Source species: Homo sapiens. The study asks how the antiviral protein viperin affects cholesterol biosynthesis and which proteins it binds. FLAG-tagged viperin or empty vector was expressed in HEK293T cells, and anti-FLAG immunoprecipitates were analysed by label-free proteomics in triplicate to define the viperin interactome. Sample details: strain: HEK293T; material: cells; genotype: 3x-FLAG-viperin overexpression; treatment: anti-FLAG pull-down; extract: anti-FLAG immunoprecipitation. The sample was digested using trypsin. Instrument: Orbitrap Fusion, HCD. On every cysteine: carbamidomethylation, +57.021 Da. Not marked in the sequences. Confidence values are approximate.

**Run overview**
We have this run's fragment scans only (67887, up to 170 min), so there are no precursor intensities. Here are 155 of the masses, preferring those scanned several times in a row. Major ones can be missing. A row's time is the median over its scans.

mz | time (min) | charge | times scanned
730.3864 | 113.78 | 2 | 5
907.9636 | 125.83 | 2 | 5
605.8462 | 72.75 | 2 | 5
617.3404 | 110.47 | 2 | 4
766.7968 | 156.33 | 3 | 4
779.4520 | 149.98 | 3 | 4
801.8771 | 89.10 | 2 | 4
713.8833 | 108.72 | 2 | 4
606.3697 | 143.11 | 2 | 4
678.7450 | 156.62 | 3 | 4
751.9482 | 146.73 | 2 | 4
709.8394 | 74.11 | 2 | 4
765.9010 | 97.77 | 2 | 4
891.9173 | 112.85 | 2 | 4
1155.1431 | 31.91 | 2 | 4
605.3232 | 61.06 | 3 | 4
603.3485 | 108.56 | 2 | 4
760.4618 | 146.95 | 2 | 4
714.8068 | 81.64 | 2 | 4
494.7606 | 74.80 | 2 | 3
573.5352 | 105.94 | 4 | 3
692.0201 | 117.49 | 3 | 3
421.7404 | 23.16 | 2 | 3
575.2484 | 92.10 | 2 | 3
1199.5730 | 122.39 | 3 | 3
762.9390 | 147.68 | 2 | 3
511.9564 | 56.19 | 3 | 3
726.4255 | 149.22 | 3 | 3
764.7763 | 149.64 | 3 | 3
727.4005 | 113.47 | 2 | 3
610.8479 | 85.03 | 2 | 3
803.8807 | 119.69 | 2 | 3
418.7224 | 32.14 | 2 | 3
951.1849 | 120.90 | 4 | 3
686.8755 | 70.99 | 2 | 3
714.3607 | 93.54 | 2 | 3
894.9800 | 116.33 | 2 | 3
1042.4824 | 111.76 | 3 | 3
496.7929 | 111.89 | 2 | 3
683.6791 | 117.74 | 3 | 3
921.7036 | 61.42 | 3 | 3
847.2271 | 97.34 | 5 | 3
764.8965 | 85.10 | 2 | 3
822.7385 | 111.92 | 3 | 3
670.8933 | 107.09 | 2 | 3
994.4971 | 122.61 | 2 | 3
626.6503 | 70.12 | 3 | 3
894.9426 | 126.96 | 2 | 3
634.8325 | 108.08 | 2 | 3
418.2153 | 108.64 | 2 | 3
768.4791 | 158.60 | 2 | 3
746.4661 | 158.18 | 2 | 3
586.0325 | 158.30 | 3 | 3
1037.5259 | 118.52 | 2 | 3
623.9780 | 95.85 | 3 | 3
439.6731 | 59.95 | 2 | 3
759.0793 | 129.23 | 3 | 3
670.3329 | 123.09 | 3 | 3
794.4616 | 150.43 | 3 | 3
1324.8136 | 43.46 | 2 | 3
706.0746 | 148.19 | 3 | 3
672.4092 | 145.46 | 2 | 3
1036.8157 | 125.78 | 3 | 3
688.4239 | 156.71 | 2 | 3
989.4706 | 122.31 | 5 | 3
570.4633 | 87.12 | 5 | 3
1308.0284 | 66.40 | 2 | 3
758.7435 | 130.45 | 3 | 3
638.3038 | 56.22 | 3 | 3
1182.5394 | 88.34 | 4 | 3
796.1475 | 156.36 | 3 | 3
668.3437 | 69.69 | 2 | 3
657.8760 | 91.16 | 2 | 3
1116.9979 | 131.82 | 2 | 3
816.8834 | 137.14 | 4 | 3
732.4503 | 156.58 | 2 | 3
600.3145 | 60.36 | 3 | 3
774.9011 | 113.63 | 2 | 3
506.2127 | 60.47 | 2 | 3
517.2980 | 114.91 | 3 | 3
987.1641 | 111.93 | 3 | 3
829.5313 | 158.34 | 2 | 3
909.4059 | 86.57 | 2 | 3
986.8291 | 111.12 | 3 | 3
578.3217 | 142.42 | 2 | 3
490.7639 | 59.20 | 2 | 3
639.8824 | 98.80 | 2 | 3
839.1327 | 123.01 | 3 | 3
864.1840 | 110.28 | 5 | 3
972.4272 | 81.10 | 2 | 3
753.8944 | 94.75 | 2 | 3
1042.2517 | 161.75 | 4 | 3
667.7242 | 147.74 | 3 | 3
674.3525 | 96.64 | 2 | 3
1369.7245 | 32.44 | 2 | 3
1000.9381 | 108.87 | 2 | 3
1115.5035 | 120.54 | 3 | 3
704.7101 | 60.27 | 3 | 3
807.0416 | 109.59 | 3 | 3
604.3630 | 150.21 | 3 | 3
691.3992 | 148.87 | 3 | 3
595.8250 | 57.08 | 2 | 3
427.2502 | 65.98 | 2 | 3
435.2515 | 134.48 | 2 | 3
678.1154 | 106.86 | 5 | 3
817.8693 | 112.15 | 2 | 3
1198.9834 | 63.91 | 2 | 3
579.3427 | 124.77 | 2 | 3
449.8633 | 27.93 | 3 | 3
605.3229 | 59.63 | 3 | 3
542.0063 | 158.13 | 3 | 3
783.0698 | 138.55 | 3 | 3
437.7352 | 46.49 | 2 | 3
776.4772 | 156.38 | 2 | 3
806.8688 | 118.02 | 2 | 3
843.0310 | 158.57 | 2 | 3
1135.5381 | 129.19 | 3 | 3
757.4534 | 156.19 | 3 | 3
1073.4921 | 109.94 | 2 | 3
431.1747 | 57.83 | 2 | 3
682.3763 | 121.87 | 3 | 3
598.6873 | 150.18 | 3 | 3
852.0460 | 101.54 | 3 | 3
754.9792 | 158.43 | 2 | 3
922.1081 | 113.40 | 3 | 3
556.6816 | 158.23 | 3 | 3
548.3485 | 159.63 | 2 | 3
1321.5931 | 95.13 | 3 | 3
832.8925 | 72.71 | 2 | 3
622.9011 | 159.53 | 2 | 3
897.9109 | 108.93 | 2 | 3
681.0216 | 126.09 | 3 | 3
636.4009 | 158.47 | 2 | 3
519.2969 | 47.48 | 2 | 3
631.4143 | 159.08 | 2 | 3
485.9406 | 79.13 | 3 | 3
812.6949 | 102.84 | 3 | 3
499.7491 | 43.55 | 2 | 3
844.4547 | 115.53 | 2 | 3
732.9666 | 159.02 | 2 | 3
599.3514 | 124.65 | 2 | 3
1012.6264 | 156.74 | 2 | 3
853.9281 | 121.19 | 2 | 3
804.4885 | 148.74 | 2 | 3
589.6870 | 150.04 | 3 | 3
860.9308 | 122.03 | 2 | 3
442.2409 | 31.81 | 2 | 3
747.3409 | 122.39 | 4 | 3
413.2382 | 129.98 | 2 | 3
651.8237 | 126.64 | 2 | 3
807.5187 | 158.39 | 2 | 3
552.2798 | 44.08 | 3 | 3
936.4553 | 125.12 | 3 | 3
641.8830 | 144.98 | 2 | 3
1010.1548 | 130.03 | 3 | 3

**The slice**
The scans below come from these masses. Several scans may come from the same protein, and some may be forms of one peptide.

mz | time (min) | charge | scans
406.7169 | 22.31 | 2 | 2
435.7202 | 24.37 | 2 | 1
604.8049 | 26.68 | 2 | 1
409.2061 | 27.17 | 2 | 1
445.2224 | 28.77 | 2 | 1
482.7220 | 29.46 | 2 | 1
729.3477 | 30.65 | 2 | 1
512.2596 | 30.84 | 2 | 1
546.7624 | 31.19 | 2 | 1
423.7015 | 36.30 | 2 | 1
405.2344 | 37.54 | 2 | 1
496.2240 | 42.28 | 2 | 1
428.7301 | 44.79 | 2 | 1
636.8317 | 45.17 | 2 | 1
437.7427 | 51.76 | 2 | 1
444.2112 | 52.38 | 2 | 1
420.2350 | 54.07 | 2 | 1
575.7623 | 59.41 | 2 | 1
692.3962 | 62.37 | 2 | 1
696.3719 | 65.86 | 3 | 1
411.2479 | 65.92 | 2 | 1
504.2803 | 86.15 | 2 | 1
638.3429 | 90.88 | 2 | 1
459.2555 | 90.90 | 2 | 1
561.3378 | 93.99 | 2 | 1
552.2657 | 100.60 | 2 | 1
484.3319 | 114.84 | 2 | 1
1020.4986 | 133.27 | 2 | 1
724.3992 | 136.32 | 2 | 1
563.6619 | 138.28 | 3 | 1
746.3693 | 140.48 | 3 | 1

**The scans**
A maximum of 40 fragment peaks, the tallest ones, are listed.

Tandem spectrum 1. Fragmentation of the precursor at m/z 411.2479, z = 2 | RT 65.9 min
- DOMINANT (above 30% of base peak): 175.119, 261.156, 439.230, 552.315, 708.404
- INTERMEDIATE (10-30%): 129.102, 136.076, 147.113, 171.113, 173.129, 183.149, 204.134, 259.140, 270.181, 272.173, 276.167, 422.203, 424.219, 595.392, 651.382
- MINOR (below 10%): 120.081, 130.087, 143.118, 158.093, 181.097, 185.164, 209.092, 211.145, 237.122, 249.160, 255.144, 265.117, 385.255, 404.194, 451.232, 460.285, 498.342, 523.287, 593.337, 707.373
Candidates, best first:
1. LGVIYTR, probability 0.99
Ion assignments:
| m/z | ion |
|---|---|
| 136.076 | Y immonium |
| 143.118 | a2 |
| 158.093 | y1-NH3 |
| 171.113 | b2 |
| 175.119 | y1 |
| 237.122 | internal-YT-CO |
| 259.140 | y2-NH3 |
| 265.117 | internal-YT |
| 270.181 | b3 |
| 276.167 | y2 |
| 422.203 | y3-NH3 |
| 439.230 | y3 |
| 552.315 | y4 |
| 651.382 | y5 |
| 708.404 | y6 |

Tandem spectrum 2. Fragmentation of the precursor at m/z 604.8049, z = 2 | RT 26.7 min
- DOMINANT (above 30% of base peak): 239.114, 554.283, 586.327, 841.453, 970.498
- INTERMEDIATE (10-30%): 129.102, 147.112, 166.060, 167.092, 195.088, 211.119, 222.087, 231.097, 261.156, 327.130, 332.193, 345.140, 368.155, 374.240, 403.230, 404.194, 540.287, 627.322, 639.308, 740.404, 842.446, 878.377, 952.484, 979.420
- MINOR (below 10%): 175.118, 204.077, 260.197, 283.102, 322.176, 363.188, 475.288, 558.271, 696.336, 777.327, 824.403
Candidates, best first:
1. THETLSHAGQK, probability 0.99
Ion assignments:
| m/z | ion |
|---|---|
| 129.102 | y1-H2O |
| 147.112 | y1 |
| 211.119 | a2 |
| 231.097 | internal-ET |
| 239.114 | b2 |
| 332.193 | y3 |
| 368.155 | b3 |
| 403.230 | y4 |
| 540.287 | y5 |
| 554.283 | y10++ |
| 627.322 | y6 |
| 740.404 | y7 |
| 841.453 | y8 |
| 952.484 | y9-H2O |
| 970.498 | y9 |

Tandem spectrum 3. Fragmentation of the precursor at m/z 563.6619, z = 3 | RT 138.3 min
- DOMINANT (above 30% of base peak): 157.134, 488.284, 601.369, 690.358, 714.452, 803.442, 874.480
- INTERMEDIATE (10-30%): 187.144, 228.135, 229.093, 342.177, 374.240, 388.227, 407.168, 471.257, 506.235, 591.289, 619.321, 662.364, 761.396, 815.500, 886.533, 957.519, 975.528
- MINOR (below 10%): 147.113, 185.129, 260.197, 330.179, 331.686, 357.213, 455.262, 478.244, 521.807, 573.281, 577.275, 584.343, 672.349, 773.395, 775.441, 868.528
Candidates, best first:
1. AIGPHDVLATLLNNLK, probability 0.99
Ion assignments:
| m/z | ion |
|---|---|
| 147.113 | y1 |
| 157.134 | a2 |
| 185.129 | b2 |
| 228.135 | internal-LN |
| 229.093 | internal-NN |
| 260.197 | y2 |
| 342.177 | internal-LNN |
| 357.213 | y3-NH3 |
| 374.240 | y3 |
| 407.168 | internal-GPHD |
| 455.262 | internal-LLNN |
| 471.257 | y4-NH3 |
| 488.284 | y4 |
| 573.281 | b6-H2O |
| 584.343 | y5-NH3 |
| 591.289 | b6 |
| 601.369 | y5 |
| 662.364 | a7 |
| 672.349 | b7-H2O |
| 690.358 | b7 |
| 714.452 | y6 |
| 803.442 | b8 |
| 815.500 | y7 |
| 868.528 | y8-H2O |
| 874.480 | b9 |
| 886.533 | y8 |
| 957.519 | b10-H2O |
| 975.528 | b10 |

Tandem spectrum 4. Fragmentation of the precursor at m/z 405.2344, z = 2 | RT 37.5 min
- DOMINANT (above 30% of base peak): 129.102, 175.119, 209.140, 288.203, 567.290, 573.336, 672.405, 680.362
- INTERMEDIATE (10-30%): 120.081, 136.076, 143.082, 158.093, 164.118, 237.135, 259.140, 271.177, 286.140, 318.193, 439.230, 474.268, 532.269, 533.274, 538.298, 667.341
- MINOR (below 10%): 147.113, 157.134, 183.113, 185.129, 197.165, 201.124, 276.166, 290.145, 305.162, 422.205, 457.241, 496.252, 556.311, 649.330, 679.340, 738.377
Candidates, best first:
1. HVVGEIR, probability 0.99
Ion assignments:
| m/z | ion |
|---|---|
| 158.093 | y1-NH3 |
| 175.119 | y1 |
| 209.140 | a2 |
| 237.135 | b2 |
| 271.177 | y2-NH3 |
| 286.140 | internal-VGE |
| 288.203 | y2 |
| 318.193 | b3-H2O |
| 457.241 | y4-NH3 |
| 474.268 | y4 |
| 556.311 | y5-NH3 |
| 573.336 | y5 |
| 672.405 | y6 |

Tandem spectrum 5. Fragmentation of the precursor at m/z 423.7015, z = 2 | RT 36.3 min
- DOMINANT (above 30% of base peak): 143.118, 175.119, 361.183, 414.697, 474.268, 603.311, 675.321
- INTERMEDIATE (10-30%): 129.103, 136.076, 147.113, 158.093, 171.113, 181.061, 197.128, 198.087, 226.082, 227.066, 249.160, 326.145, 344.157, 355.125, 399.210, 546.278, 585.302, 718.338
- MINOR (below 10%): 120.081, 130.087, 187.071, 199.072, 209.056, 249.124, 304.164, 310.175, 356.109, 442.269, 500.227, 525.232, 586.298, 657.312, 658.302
Candidates, best first:
1. QDELGER, probability 0.99
Ion assignments:
| m/z | ion |
|---|---|
| 143.118 | internal-LG-CO |
| 158.093 | y1-NH3 |
| 171.113 | internal-LG |
| 175.119 | y1 |
| 187.071 | internal-GE |
| 226.082 | b2-H2O |
| 227.066 | b2-NH3 |
| 304.164 | y2 |
| 344.157 | y3-NH3 |
| 355.125 | b3-H2O |
| 356.109 | b3-NH3 |
| 361.183 | y3 |
| 414.697 | parent-H2O++ |
| 474.268 | y4 |
| 525.232 | b5-H2O |
| 585.302 | y5-H2O |
| 603.311 | y5 |
| 718.338 | y6 |

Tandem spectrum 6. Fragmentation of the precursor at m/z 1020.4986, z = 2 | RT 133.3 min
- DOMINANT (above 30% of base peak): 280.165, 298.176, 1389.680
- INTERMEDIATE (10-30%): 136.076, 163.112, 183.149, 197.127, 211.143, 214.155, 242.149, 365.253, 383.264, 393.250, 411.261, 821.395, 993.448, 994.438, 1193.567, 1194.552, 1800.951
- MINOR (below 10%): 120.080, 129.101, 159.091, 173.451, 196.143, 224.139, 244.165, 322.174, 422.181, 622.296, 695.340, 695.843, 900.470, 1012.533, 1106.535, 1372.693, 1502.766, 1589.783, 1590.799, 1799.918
Candidates, best first: none found

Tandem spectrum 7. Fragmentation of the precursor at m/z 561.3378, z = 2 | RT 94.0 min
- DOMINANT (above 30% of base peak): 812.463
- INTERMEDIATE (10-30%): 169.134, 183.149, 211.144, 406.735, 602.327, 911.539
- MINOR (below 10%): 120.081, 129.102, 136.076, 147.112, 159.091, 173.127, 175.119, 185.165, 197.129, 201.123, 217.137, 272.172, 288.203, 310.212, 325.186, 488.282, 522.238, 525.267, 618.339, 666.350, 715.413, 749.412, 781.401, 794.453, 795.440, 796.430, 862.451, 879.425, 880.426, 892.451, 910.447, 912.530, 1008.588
Candidates, best first:
1. IPVPINAELR, probability 0.99
Ion assignments:
| m/z | ion |
|---|---|
| 169.134 | internal-PV-CO |
| 175.119 | y1 |
| 183.149 | a2 |
| 197.129 | internal-PV |
| 211.144 | b2 |
| 288.203 | y2 |
| 310.212 | b3 |
| 325.186 | internal-PIN |
| 406.735 | y7++ |
| 488.282 | y4 |
| 525.267 | internal-PINAE |
| 602.327 | y5 |
| 715.413 | y6 |
| 794.453 | y7-H2O |
| 795.440 | y7-NH3 |
| 812.463 | y7 |
| 911.539 | y8 |
| 1008.588 | y9 |

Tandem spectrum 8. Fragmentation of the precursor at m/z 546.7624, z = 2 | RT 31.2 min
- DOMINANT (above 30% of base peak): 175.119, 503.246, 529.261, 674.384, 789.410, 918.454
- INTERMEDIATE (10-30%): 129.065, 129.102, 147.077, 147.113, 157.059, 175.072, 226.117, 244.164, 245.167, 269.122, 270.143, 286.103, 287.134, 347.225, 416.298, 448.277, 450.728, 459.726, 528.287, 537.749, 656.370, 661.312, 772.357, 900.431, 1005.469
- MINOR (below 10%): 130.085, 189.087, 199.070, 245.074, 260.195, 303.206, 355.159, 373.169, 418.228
Candidates, best first:
1. SSEDEELRK, probability 0.99
Ion assignments:
| m/z | ion |
|---|---|
| 129.102 | y1-H2O |
| 130.085 | y1-NH3 |
| 147.077 | a2 |
| 147.113 | y1 |
| 157.059 | b2-H2O |
| 175.072 | b2 |
| 286.103 | b3-H2O |
| 416.298 | y3 |
| 450.728 | y7-H2O++ |
| 459.726 | y7++ |
| 503.246 | y8++ |
| 656.370 | y5-H2O |
| 674.384 | y5 |
| 789.410 | y6 |
| 918.454 | y7 |

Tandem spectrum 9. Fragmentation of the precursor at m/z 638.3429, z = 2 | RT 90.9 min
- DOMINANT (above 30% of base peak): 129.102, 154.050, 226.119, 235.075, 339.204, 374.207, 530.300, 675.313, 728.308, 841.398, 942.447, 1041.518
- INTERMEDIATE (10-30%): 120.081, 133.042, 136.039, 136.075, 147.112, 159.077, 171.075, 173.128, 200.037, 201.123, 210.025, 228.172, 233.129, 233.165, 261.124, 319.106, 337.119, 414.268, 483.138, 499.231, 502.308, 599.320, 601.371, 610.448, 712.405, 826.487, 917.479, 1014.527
Candidates, best first:
1. VKPYLPQICGT, probability 0.75
Ion assignments:
| m/z | ion |
|---|---|
| 133.042 | C(cam) immonium |
| 136.075 | Y immonium |
| 159.077 | y2-H2O |
| 228.172 | b2 |
| 319.106 | y3-H2O |
| 337.119 | y3 |
| 601.371 | b5 |
| 675.313 | y6 |
| 826.487 | b7 |

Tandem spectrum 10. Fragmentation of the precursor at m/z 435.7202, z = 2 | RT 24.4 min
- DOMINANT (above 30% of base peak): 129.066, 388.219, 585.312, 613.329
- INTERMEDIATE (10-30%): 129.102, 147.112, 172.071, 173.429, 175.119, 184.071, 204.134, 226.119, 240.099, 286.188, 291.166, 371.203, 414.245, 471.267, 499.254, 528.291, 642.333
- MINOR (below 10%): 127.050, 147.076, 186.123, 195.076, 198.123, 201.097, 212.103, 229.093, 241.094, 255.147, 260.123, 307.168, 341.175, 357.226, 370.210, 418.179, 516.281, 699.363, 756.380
Candidates, best first:
1. EQPQPSGK, probability 0.99
Ion assignments:
| m/z | ion |
|---|---|
| 129.102 | y1-H2O |
| 147.112 | y1 |
| 186.123 | y2-H2O |
| 204.134 | y2 |
| 240.099 | b2-H2O |
| 291.166 | y3 |
| 307.168 | y6++ |
| 370.210 | y4-H2O |
| 388.219 | y4 |
| 499.254 | y5-NH3 |
| 516.281 | y5 |
| 613.329 | y6 |

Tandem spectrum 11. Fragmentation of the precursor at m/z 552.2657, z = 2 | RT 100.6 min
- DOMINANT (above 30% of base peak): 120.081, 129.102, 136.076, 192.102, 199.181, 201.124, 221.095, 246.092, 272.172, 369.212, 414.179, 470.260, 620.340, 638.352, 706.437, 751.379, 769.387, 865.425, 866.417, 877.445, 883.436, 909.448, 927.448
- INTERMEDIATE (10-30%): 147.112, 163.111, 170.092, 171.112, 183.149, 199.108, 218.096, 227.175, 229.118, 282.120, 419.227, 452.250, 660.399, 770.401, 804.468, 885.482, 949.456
Candidates, best first:
1. TPIGTPAMNMA, probability 0.99
Ion assignments:
| m/z | ion |
|---|---|
| 171.112 | a2 |
| 199.108 | b2 |
| 221.095 | y2 |
| 369.212 | b4 |
| 414.179 | internal-PAMN |
| 452.250 | b5-H2O |
| 470.260 | b5 |
| 620.340 | b7-H2O |
| 638.352 | b7 |
| 751.379 | b8-H2O |
| 769.387 | b8 |
| 865.425 | b9-H2O |
| 866.417 | b9-NH3 |
| 883.436 | b9 |

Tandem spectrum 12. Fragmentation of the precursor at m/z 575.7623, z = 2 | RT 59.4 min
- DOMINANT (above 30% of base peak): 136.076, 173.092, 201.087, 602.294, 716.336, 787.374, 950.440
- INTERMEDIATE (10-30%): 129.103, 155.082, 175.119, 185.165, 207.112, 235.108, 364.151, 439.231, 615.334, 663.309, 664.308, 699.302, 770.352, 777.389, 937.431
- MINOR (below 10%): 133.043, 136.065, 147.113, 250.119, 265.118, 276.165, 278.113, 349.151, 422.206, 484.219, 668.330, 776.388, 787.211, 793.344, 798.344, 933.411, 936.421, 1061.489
Candidates, best first:
1. AEYANYYTR, probability 0.99
Ion assignments:
| m/z | ion |
|---|---|
| 136.076 | Y immonium |
| 173.092 | a2 |
| 175.119 | y1 |
| 201.087 | b2 |
| 207.112 | internal-YA-CO |
| 235.108 | internal-YA |
| 250.119 | internal-NY-CO |
| 265.118 | internal-YT |
| 276.165 | y2 |
| 278.113 | internal-NY |
| 349.151 | internal-YAN |
| 364.151 | b3 |
| 422.206 | y3-NH3 |
| 439.231 | y3 |
| 602.294 | y4 |
| 716.336 | y5 |
| 770.352 | y6-NH3 |
| 787.374 | y6 |
| 933.411 | y7-NH3 |
| 950.440 | y7 |

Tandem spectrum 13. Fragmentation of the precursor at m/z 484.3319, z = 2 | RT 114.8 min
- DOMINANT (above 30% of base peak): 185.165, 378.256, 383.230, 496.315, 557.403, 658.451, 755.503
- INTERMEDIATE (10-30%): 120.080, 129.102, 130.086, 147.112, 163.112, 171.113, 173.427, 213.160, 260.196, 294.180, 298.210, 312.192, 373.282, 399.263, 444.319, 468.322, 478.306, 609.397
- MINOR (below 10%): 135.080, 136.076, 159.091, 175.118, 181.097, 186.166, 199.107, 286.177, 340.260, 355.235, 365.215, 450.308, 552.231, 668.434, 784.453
Candidates, best first:
1. VIPTLALLK, probability 0.99
Ion assignments:
| m/z | ion |
|---|---|
| 129.102 | y1-H2O |
| 130.086 | y1-NH3 |
| 147.112 | y1 |
| 171.113 | internal-PT-CO |
| 181.097 | internal-PT-H2O |
| 185.165 | a2 |
| 186.166 | a2 13C |
| 199.107 | internal-PT |
| 213.160 | b2 |
| 260.196 | y2 |
| 286.177 | internal-TLA |
| 294.180 | internal-IPT-H2O |
| 298.210 | internal-LAL |
| 312.192 | internal-IPT |
| 373.282 | y3 |
| 378.256 | y7++ |
| 383.230 | internal-PTLA |
| 399.263 | internal-TLAL |
| 444.319 | y4 |
| 496.315 | internal-PTLAL |
| 557.403 | y5 |
| 609.397 | internal-PTLALL |
| 658.451 | y6 |
| 755.503 | y7 |

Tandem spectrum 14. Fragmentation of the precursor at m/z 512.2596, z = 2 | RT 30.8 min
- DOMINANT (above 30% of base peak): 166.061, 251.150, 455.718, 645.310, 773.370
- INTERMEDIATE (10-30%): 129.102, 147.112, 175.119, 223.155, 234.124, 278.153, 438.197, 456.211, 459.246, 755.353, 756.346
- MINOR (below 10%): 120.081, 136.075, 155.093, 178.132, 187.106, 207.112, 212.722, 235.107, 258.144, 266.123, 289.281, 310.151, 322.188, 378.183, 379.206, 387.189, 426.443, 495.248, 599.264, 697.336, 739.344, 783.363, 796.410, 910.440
Candidates, best first:
1. IHQGEHFR, probability 0.99
Ion assignments:
| m/z | ion |
|---|---|
| 120.081 | F immonium |
| 175.119 | y1 |
| 223.155 | a2 |
| 251.150 | b2 |
| 266.123 | internal-HQ |
| 322.188 | y2 |
| 378.183 | y6-H2O++ |
| 379.206 | b3 |
| 387.189 | y6++ |
| 455.718 | y7++ |
| 459.246 | y3 |
| 645.310 | y5 |
| 755.353 | y6-H2O |
| 756.346 | y6-NH3 |
| 773.370 | y6 |

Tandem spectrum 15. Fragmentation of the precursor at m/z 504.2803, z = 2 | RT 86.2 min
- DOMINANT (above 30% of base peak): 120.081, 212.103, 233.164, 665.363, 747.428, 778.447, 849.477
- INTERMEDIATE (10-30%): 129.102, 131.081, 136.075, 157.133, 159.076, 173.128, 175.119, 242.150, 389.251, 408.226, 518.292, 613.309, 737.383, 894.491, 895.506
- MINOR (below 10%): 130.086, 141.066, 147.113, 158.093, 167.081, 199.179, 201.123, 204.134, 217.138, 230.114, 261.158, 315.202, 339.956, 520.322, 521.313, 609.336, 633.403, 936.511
Candidates, best first:
1. ASALFETIR, probability 0.99
Ion assignments:
| m/z | ion |
|---|---|
| 120.081 | F immonium |
| 131.081 | a2 |
| 141.066 | b2-H2O |
| 158.093 | y1-NH3 |
| 159.076 | b2 |
| 175.119 | y1 |
| 212.103 | b3-H2O |
| 230.114 | b3 |
| 233.164 | internal-LF-CO |
| 261.158 | internal-LF |
| 389.251 | y3 |
| 518.292 | y4 |
| 665.363 | y5 |
| 778.447 | y6 |
| 849.477 | y7 |
| 936.511 | y8 |

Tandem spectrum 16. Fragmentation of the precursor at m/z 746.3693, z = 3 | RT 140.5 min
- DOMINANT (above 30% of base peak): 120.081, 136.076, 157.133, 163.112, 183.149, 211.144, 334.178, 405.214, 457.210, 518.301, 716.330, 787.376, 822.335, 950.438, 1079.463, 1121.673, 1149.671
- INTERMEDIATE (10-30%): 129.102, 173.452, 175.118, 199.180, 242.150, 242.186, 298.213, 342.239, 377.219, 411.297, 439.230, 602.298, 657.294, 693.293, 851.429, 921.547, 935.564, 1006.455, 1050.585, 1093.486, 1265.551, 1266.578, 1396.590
Relative to scan 12, the neutral mass is about 1086.58 Da heavier. Recurring here: scan 12's y1, y3, y4, y5, y6 and y7.
Candidates, best first:
1. AIGYLIPLMDAEYANYYTR, probability 0.99
Ion assignments:
| m/z | ion |
|---|---|
| 136.076 | Y immonium |
| 157.133 | a2 |
| 175.118 | y1 |
| 183.149 | internal-IP-CO |
| 211.144 | internal-IP |
| 242.150 | b3 |
| 334.178 | internal-IGY |
| 377.219 | a4 |
| 405.214 | b4 |
| 439.230 | y3 |
| 457.210 | internal-PLMD |
| 518.301 | b5 |
| 602.298 | y4 |
| 657.294 | internal-PLMDAE |
| 716.330 | y5 |
| 787.376 | y6 |
| 950.438 | y7 |
| 1079.463 | y8 |
| 1265.551 | y10 |
| 1396.590 | y11 |

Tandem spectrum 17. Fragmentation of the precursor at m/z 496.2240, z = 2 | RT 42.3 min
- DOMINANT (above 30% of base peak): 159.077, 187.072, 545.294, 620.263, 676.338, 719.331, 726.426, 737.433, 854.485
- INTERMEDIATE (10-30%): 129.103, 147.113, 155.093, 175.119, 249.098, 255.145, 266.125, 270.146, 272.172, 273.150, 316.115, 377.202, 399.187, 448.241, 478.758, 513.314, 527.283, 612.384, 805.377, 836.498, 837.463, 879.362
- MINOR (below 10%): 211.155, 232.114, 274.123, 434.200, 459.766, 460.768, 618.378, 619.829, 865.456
Candidates, best first:
1. DAEMPATEK, probability 0.99
Ion assignments:
| m/z | ion |
|---|---|
| 129.103 | y1-H2O |
| 147.113 | y1 |
| 159.077 | a2 |
| 187.072 | b2 |
| 270.146 | internal-PAT |
| 273.150 | y5++ |
| 316.115 | b3 |
| 377.202 | y3 |
| 399.187 | internal-PATE |
| 448.241 | y4 |
| 527.283 | y5-H2O |
| 545.294 | y5 |
| 676.338 | y6 |
| 805.377 | y7 |
Further peaks fit a co-eluting peptide: HQNVQLPR/2 at m/z 496.28, with y1 175.119, b2 266.125, y2 272.172, y4 513.314, y5 612.384, y6 726.426, y7 854.485

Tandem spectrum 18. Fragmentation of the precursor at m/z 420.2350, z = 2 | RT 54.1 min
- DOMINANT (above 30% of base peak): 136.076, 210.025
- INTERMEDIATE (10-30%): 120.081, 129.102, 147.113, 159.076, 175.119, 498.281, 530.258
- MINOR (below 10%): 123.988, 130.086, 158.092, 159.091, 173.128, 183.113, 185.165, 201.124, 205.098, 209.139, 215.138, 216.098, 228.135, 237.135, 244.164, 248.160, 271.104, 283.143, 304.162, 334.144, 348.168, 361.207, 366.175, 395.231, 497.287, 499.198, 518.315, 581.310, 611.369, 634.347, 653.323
Candidates, best first: unknown

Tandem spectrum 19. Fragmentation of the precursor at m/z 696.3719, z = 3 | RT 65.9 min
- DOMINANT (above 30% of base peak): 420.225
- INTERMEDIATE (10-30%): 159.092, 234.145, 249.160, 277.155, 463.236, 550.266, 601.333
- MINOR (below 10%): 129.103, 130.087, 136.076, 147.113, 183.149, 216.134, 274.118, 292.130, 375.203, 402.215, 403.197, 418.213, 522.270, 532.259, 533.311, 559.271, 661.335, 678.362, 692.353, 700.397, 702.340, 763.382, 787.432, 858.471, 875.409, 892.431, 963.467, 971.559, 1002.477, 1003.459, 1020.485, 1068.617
Candidates, best first: unassigned

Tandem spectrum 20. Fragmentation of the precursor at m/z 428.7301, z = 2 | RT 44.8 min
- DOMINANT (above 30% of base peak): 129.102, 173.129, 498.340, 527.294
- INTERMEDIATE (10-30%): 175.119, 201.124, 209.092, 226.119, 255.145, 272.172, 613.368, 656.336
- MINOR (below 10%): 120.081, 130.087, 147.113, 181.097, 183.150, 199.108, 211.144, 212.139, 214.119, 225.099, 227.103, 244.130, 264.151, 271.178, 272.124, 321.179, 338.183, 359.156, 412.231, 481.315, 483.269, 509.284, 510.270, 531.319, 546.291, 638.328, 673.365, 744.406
Candidates, best first:
1. SLEPGTPR, probability 0.98
Ion assignments:
| m/z | ion |
|---|---|
| 173.129 | a2 |
| 175.119 | y1 |
| 181.097 | internal-TP-H2O |
| 199.108 | internal-TP |
| 201.124 | b2 |
| 209.092 | internal-EP-H2O |
| 227.103 | internal-EP |
| 255.145 | y2-NH3 |
| 264.151 | y5++ |
| 272.172 | y2 |
| 412.231 | y4-H2O |
| 509.284 | y5-H2O |
| 510.270 | y5-NH3 |
| 527.294 | y5 |
| 638.328 | y6-H2O |
| 656.336 | y6 |

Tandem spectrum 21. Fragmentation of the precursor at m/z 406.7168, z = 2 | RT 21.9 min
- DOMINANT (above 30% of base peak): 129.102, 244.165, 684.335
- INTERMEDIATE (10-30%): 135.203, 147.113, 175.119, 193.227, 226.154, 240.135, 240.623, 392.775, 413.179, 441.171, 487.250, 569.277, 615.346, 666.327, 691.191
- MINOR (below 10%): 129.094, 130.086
Candidates, best first:
1. KSTDHPK, probability 0.90
Ion assignments:
| m/z | ion |
|---|---|
| 129.102 | y1-H2O |
| 130.086 | y1-NH3 |
| 147.113 | y1 |
| 226.154 | y2-H2O |
| 244.165 | y2 |
| 569.277 | b5 |
| 666.327 | b6 |
| 684.335 | y6 |

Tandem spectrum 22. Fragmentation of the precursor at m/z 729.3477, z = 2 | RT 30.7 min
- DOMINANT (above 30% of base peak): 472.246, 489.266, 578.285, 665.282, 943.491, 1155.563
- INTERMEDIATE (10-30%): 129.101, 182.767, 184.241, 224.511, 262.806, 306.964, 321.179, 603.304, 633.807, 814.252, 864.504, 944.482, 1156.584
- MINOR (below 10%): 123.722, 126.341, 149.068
Candidates, best first:
1. SSQPDPDKNPASSK, probability 0.90
Ion assignments:
| m/z | ion |
|---|---|
| 129.101 | y1-H2O |
| 321.179 | y3 |
| 472.246 | y9++ |
| 489.266 | y5 |
| 578.285 | y11++ |
| 603.304 | y6 |
| 633.807 | y12-NH3++ |
| 943.491 | y9 |
| 1155.563 | y11 |

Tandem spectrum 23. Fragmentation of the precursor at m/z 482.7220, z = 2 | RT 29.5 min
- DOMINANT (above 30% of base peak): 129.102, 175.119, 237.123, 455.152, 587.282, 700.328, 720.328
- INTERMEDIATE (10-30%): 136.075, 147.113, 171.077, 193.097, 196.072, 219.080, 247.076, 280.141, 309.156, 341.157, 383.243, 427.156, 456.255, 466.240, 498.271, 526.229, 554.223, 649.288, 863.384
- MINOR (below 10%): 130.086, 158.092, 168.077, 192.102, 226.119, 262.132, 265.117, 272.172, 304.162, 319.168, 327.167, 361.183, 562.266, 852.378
Candidates, best first:
1. TYSDDHVK, probability 0.99
Ion assignments:
| m/z | ion |
|---|---|
| 129.102 | y1-H2O |
| 130.086 | y1-NH3 |
| 136.075 | Y immonium |
| 147.113 | y1 |
| 237.123 | a2 |
| 265.117 | b2 |
| 383.243 | y3 |
| 455.152 | internal-SDDH |
| 498.271 | y4 |
| 700.328 | y6 |
| 863.384 | y7 |

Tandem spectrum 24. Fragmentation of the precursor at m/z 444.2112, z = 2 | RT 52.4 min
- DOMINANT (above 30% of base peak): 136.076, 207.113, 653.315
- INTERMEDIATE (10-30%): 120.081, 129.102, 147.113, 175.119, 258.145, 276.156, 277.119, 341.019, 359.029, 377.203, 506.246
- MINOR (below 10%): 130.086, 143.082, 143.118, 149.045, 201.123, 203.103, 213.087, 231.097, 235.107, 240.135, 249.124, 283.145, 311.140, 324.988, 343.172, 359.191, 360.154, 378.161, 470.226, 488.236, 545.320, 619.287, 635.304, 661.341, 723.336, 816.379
Candidates, best first:
1. AYFETEK, probability 0.99
Ion assignments:
| m/z | ion |
|---|---|
| 120.081 | F immonium |
| 129.102 | y1-H2O |
| 130.086 | y1-NH3 |
| 136.076 | Y immonium |
| 147.113 | y1 |
| 203.103 | internal-ET-CO |
| 207.113 | a2 |
| 213.087 | internal-ET-H2O |
| 231.097 | internal-ET |
| 235.107 | b2 |
| 249.124 | internal-FE-CO |
| 258.145 | y2-H2O |
| 276.156 | y2 |
| 277.119 | internal-FE |
| 283.145 | internal-YF-CO |
| 311.140 | internal-YF |
| 359.191 | y3-H2O |
| 377.203 | y3 |
| 488.236 | y4-H2O |
| 506.246 | y4 |
| 635.304 | y5-H2O |
| 653.315 | y5 |
| 816.379 | y6 |

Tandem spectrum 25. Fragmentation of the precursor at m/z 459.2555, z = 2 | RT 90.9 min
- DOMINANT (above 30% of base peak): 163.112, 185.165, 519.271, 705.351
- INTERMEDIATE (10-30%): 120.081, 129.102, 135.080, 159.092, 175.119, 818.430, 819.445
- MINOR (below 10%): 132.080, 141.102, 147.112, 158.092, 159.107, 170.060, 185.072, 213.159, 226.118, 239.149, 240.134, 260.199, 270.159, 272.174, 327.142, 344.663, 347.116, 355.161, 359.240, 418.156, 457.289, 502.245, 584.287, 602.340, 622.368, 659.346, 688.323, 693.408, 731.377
Candidates, best first:
1. VLWCALR, probability 0.99
Ion assignments:
| m/z | ion |
|---|---|
| 158.092 | y1-NH3 |
| 159.092 | W immonium |
| 175.119 | y1 |
| 185.165 | a2 |
| 213.159 | b2 |
| 344.663 | y5-NH3++ |
| 347.116 | internal-WC |
| 359.240 | y3 |
| 418.156 | internal-WCA |
| 502.245 | y4-NH3 |
| 519.271 | y4 |
| 688.323 | y5-NH3 |
| 705.351 | y5 |
| 818.430 | y6 |

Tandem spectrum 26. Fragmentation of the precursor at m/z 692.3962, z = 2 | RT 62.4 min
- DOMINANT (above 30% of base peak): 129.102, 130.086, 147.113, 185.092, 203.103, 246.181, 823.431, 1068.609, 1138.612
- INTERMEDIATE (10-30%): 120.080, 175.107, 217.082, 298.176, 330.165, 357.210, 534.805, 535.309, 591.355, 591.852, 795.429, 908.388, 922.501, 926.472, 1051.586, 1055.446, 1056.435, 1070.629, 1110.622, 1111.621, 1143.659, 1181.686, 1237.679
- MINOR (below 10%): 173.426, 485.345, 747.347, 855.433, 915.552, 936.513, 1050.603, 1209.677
Candidates, best first:
1. TTLPERPLTEVK, probability 0.90
Ion assignments:
| m/z | ion |
|---|---|
| 129.102 | y1-H2O |
| 130.086 | y1-NH3 |
| 147.113 | y1 |
| 175.107 | a2 |
| 185.092 | b2-H2O |
| 203.103 | b2 |
| 246.181 | y2 |
| 298.176 | b3-H2O |
| 330.165 | internal-TEV |
| 357.210 | y3-H2O |
| 534.805 | y9++ |
| 535.309 | y9++ 13C |
| 591.355 | y10++ |
| 795.429 | b7 |
| 1050.603 | y9-H2O |
| 1051.586 | y9-NH3 |
| 1068.609 | y9 |
| 1110.622 | a10 |
| 1111.621 | a10 13C |
| 1138.612 | b10 |
| 1181.686 | y10 |
| 1237.679 | b11 |

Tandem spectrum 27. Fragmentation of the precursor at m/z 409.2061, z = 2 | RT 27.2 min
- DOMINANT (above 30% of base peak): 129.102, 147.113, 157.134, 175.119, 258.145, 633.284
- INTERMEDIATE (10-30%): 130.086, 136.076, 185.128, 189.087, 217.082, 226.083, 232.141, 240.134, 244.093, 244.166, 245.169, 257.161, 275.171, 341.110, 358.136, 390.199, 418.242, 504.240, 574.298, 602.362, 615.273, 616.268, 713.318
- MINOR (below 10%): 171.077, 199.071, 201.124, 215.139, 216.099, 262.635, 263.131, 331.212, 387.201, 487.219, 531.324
Candidates, best first:
1. ALENDQK, probability 0.99
Ion assignments:
| m/z | ion |
|---|---|
| 129.102 | y1-H2O |
| 130.086 | y1-NH3 |
| 147.113 | y1 |
| 157.134 | a2 |
| 185.128 | b2 |
| 216.099 | internal-EN-CO |
| 226.083 | internal-EN-H2O |
| 244.093 | internal-EN |
| 257.161 | y2-H2O |
| 258.145 | y2-NH3 |
| 275.171 | y2 |
| 358.136 | internal-NDQ |
| 390.199 | y3 |
| 487.219 | y4-NH3 |
| 504.240 | y4 |
| 615.273 | y5-H2O |
| 633.284 | y5 |

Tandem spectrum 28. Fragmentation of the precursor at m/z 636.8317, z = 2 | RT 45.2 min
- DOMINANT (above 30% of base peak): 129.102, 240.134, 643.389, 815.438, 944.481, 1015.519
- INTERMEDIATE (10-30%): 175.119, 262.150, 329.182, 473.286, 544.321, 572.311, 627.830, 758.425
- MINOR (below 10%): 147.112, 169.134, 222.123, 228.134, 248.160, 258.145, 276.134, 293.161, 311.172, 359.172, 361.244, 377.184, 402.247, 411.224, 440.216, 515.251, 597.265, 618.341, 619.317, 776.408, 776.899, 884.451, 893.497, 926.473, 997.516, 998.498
Candidates, best first:
1. EKAEGDVAALNR, probability 0.99
Ion assignments:
| m/z | ion |
|---|---|
| 175.119 | y1 |
| 228.134 | internal-LN |
| 240.134 | b2-H2O |
| 258.145 | b2 |
| 311.172 | b3-H2O |
| 329.182 | b3 |
| 402.247 | y3 |
| 440.216 | b4-H2O |
| 473.286 | y4 |
| 515.251 | b5 |
| 544.321 | y5 |
| 572.311 | y11++ |
| 627.830 | parent-H2O++ |
| 643.389 | y6 |
| 815.438 | y8 |
| 926.473 | y9-H2O |
| 944.481 | y9 |
| 997.516 | y10-H2O |
| 998.498 | y10-NH3 |
| 1015.519 | y10 |

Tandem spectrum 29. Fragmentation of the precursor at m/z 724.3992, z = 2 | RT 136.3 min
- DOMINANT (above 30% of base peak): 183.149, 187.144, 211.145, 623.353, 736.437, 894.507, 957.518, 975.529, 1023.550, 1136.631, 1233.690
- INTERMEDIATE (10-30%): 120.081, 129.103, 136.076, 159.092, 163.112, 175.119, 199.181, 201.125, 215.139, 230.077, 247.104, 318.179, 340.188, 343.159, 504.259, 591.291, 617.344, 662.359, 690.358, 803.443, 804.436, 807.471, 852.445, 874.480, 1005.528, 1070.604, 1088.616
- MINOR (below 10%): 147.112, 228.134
Relative to scan 3, this peptide measures about 241.18 Da lighter. Recurring here: that scan's b6, b7, b8, b9 and b10. Shifted by that mass: that scan's y4 to 247.104 (y2 here).
Candidates, best first:
1. AIGPHDVLATLLNN, probability 0.99
Ion assignments:
| m/z | ion |
|---|---|
| 230.077 | y2-NH3 |
| 247.104 | y2 |
| 343.159 | y3-NH3 |
| 591.291 | b6 |
| 662.359 | a7 |
| 690.358 | b7 |
| 803.443 | b8 |
| 874.480 | b9 |
| 957.518 | b10-H2O |
| 975.529 | b10 |
| 1070.604 | b11-H2O |
| 1088.616 | b11 |

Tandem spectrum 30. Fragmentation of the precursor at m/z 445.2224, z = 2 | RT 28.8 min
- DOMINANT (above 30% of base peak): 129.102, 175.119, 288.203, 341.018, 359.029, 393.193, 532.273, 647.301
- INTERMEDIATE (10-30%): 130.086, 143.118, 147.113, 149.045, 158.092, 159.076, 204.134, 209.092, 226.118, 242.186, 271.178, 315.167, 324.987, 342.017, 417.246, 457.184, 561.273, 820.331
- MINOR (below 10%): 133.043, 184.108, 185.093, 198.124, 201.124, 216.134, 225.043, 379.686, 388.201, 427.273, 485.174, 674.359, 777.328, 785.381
Candidates, best first:
1. NKDDELR, probability 0.99
Ion assignments:
| m/z | ion |
|---|---|
| 158.092 | y1-NH3 |
| 175.119 | y1 |
| 226.118 | b2-NH3 |
| 271.178 | y2-NH3 |
| 288.203 | y2 |
| 379.686 | y6-NH3++ |
| 388.201 | y6++ |
| 417.246 | y3 |
| 532.273 | y4 |
| 647.301 | y5 |

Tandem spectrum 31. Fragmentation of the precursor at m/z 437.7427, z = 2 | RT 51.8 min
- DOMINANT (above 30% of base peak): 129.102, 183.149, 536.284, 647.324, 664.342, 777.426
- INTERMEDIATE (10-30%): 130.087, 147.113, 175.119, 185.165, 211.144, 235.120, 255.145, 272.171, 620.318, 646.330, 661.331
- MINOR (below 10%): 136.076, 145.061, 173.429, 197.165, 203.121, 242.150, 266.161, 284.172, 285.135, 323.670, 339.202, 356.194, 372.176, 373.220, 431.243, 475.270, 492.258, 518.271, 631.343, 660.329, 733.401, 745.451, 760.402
Candidates, best first:
1. PLQYTPR, probability 0.99
Ion assignments:
| m/z | ion |
|---|---|
| 136.076 | Y immonium |
| 175.119 | y1 |
| 183.149 | a2 |
| 211.144 | b2 |
| 242.150 | internal-LQ |
| 255.145 | y2-NH3 |
| 272.171 | y2 |
| 323.670 | y5-H2O++ |
| 339.202 | b3 |
| 356.194 | y3-NH3 |
| 373.220 | y3 |
| 518.271 | y4-H2O |
| 536.284 | y4 |
| 646.330 | y5-H2O |
| 664.342 | y5 |
| 760.402 | y6-NH3 |
| 777.426 | y6 |

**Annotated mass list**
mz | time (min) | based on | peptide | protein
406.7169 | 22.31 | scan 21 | KSTDHPK | H1-0
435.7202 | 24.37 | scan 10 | EQPQPSGK | MKI67
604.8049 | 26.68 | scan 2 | THETLSHAGQK | TPD52L1
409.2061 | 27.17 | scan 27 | ALENDQK | EXOSC9
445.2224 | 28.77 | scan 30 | NKDDELR | ALG11
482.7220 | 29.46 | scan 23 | TYSDDHVK | XPOT
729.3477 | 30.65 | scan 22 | SSQPDPDKNPASSK | MKI67
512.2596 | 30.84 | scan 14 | IHQGEHFR | USP7
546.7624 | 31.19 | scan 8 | SSEDEELRK | PPP1R10
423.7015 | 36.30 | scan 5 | QDELGER | SF3B3
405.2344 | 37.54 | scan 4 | HVVGEIR | GALK1
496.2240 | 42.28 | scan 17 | DAEMPATEK | FLNA
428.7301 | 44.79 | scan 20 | SLEPGTPR | GALK1
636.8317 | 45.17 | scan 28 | EKAEGDVAALNR | TPM4
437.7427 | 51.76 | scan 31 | PLQYTPR | SF3B3
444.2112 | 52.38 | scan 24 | AYFETEK | GSPT1
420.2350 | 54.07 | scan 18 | unlabelled | -
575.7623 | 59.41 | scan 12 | AEYANYYTR | SF3B1
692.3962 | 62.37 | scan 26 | TTLPERPLTEVK | PPP1R10
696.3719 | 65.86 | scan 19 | unlabelled | -
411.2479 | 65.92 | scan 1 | LGVIYTR | SCCPDH
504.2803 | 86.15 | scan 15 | ASALFETIR | TTC28
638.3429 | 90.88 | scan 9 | VKPYLPQICGT (uncertain) | SF3B1, if the peptide is right
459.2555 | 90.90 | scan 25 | VLWCALR | ALG11
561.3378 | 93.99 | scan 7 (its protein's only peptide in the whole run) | IPVPINAELR | BTAF1 (rests on one peptide)
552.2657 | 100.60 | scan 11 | TPIGTPAMNMA | SF3B1
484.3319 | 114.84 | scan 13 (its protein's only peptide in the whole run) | VIPTLALLK | TXNDC9 (rests on one peptide)
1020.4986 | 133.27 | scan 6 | unlabelled | -
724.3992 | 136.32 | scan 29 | AIGPHDVLATLLNN | SF3B1
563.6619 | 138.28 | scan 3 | AIGPHDVLATLLNNLK | SF3B1
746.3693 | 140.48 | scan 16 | AIGYLIPLMDAEYANYYTR | SF3B1

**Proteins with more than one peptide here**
- Scans 3, 11, 12, 16 and 29: 5 peptides of Splicing factor 3B subunit 1 (SF3B1, O75533). These scans cover residues 358-368, 749-767 and 1087-1102 of its 1304 residues. Scan 9 may belong here too.
- Scans 4 and 20: 2 peptides of Galactokinase (GALK1, P51570). These scans cover residues 98-105 and 280-286 of its 392 residues.
- Scans 5 and 31: 2 peptides of Splicing factor 3B subunit 3 (SF3B3, Q15393). These scans cover residues 651-657 and 780-786 of its 1217 residues.
- Scans 8 and 26: 2 peptides of Serine/threonine-protein phosphatase 1 regulatory subunit 10 (PPP1R10, Q96QC0). These scans cover residues 123-131 and 168-179 of its 940 residues.
- Scans 10 and 22: 2 peptides of Proliferation marker protein Ki-67 (MKI67, P46013). These scans cover residues 553-560 and 1617-1630 of its 3256 residues.
- Scans 25 and 30: 2 peptides of GDP-Man:Man(3)GlcNAc(2)-PP-Dol alpha-1,2-mannosyltransferase (ALG11, Q2TAA5). These scans cover residues 81-87 and 347-353 of its 492 residues.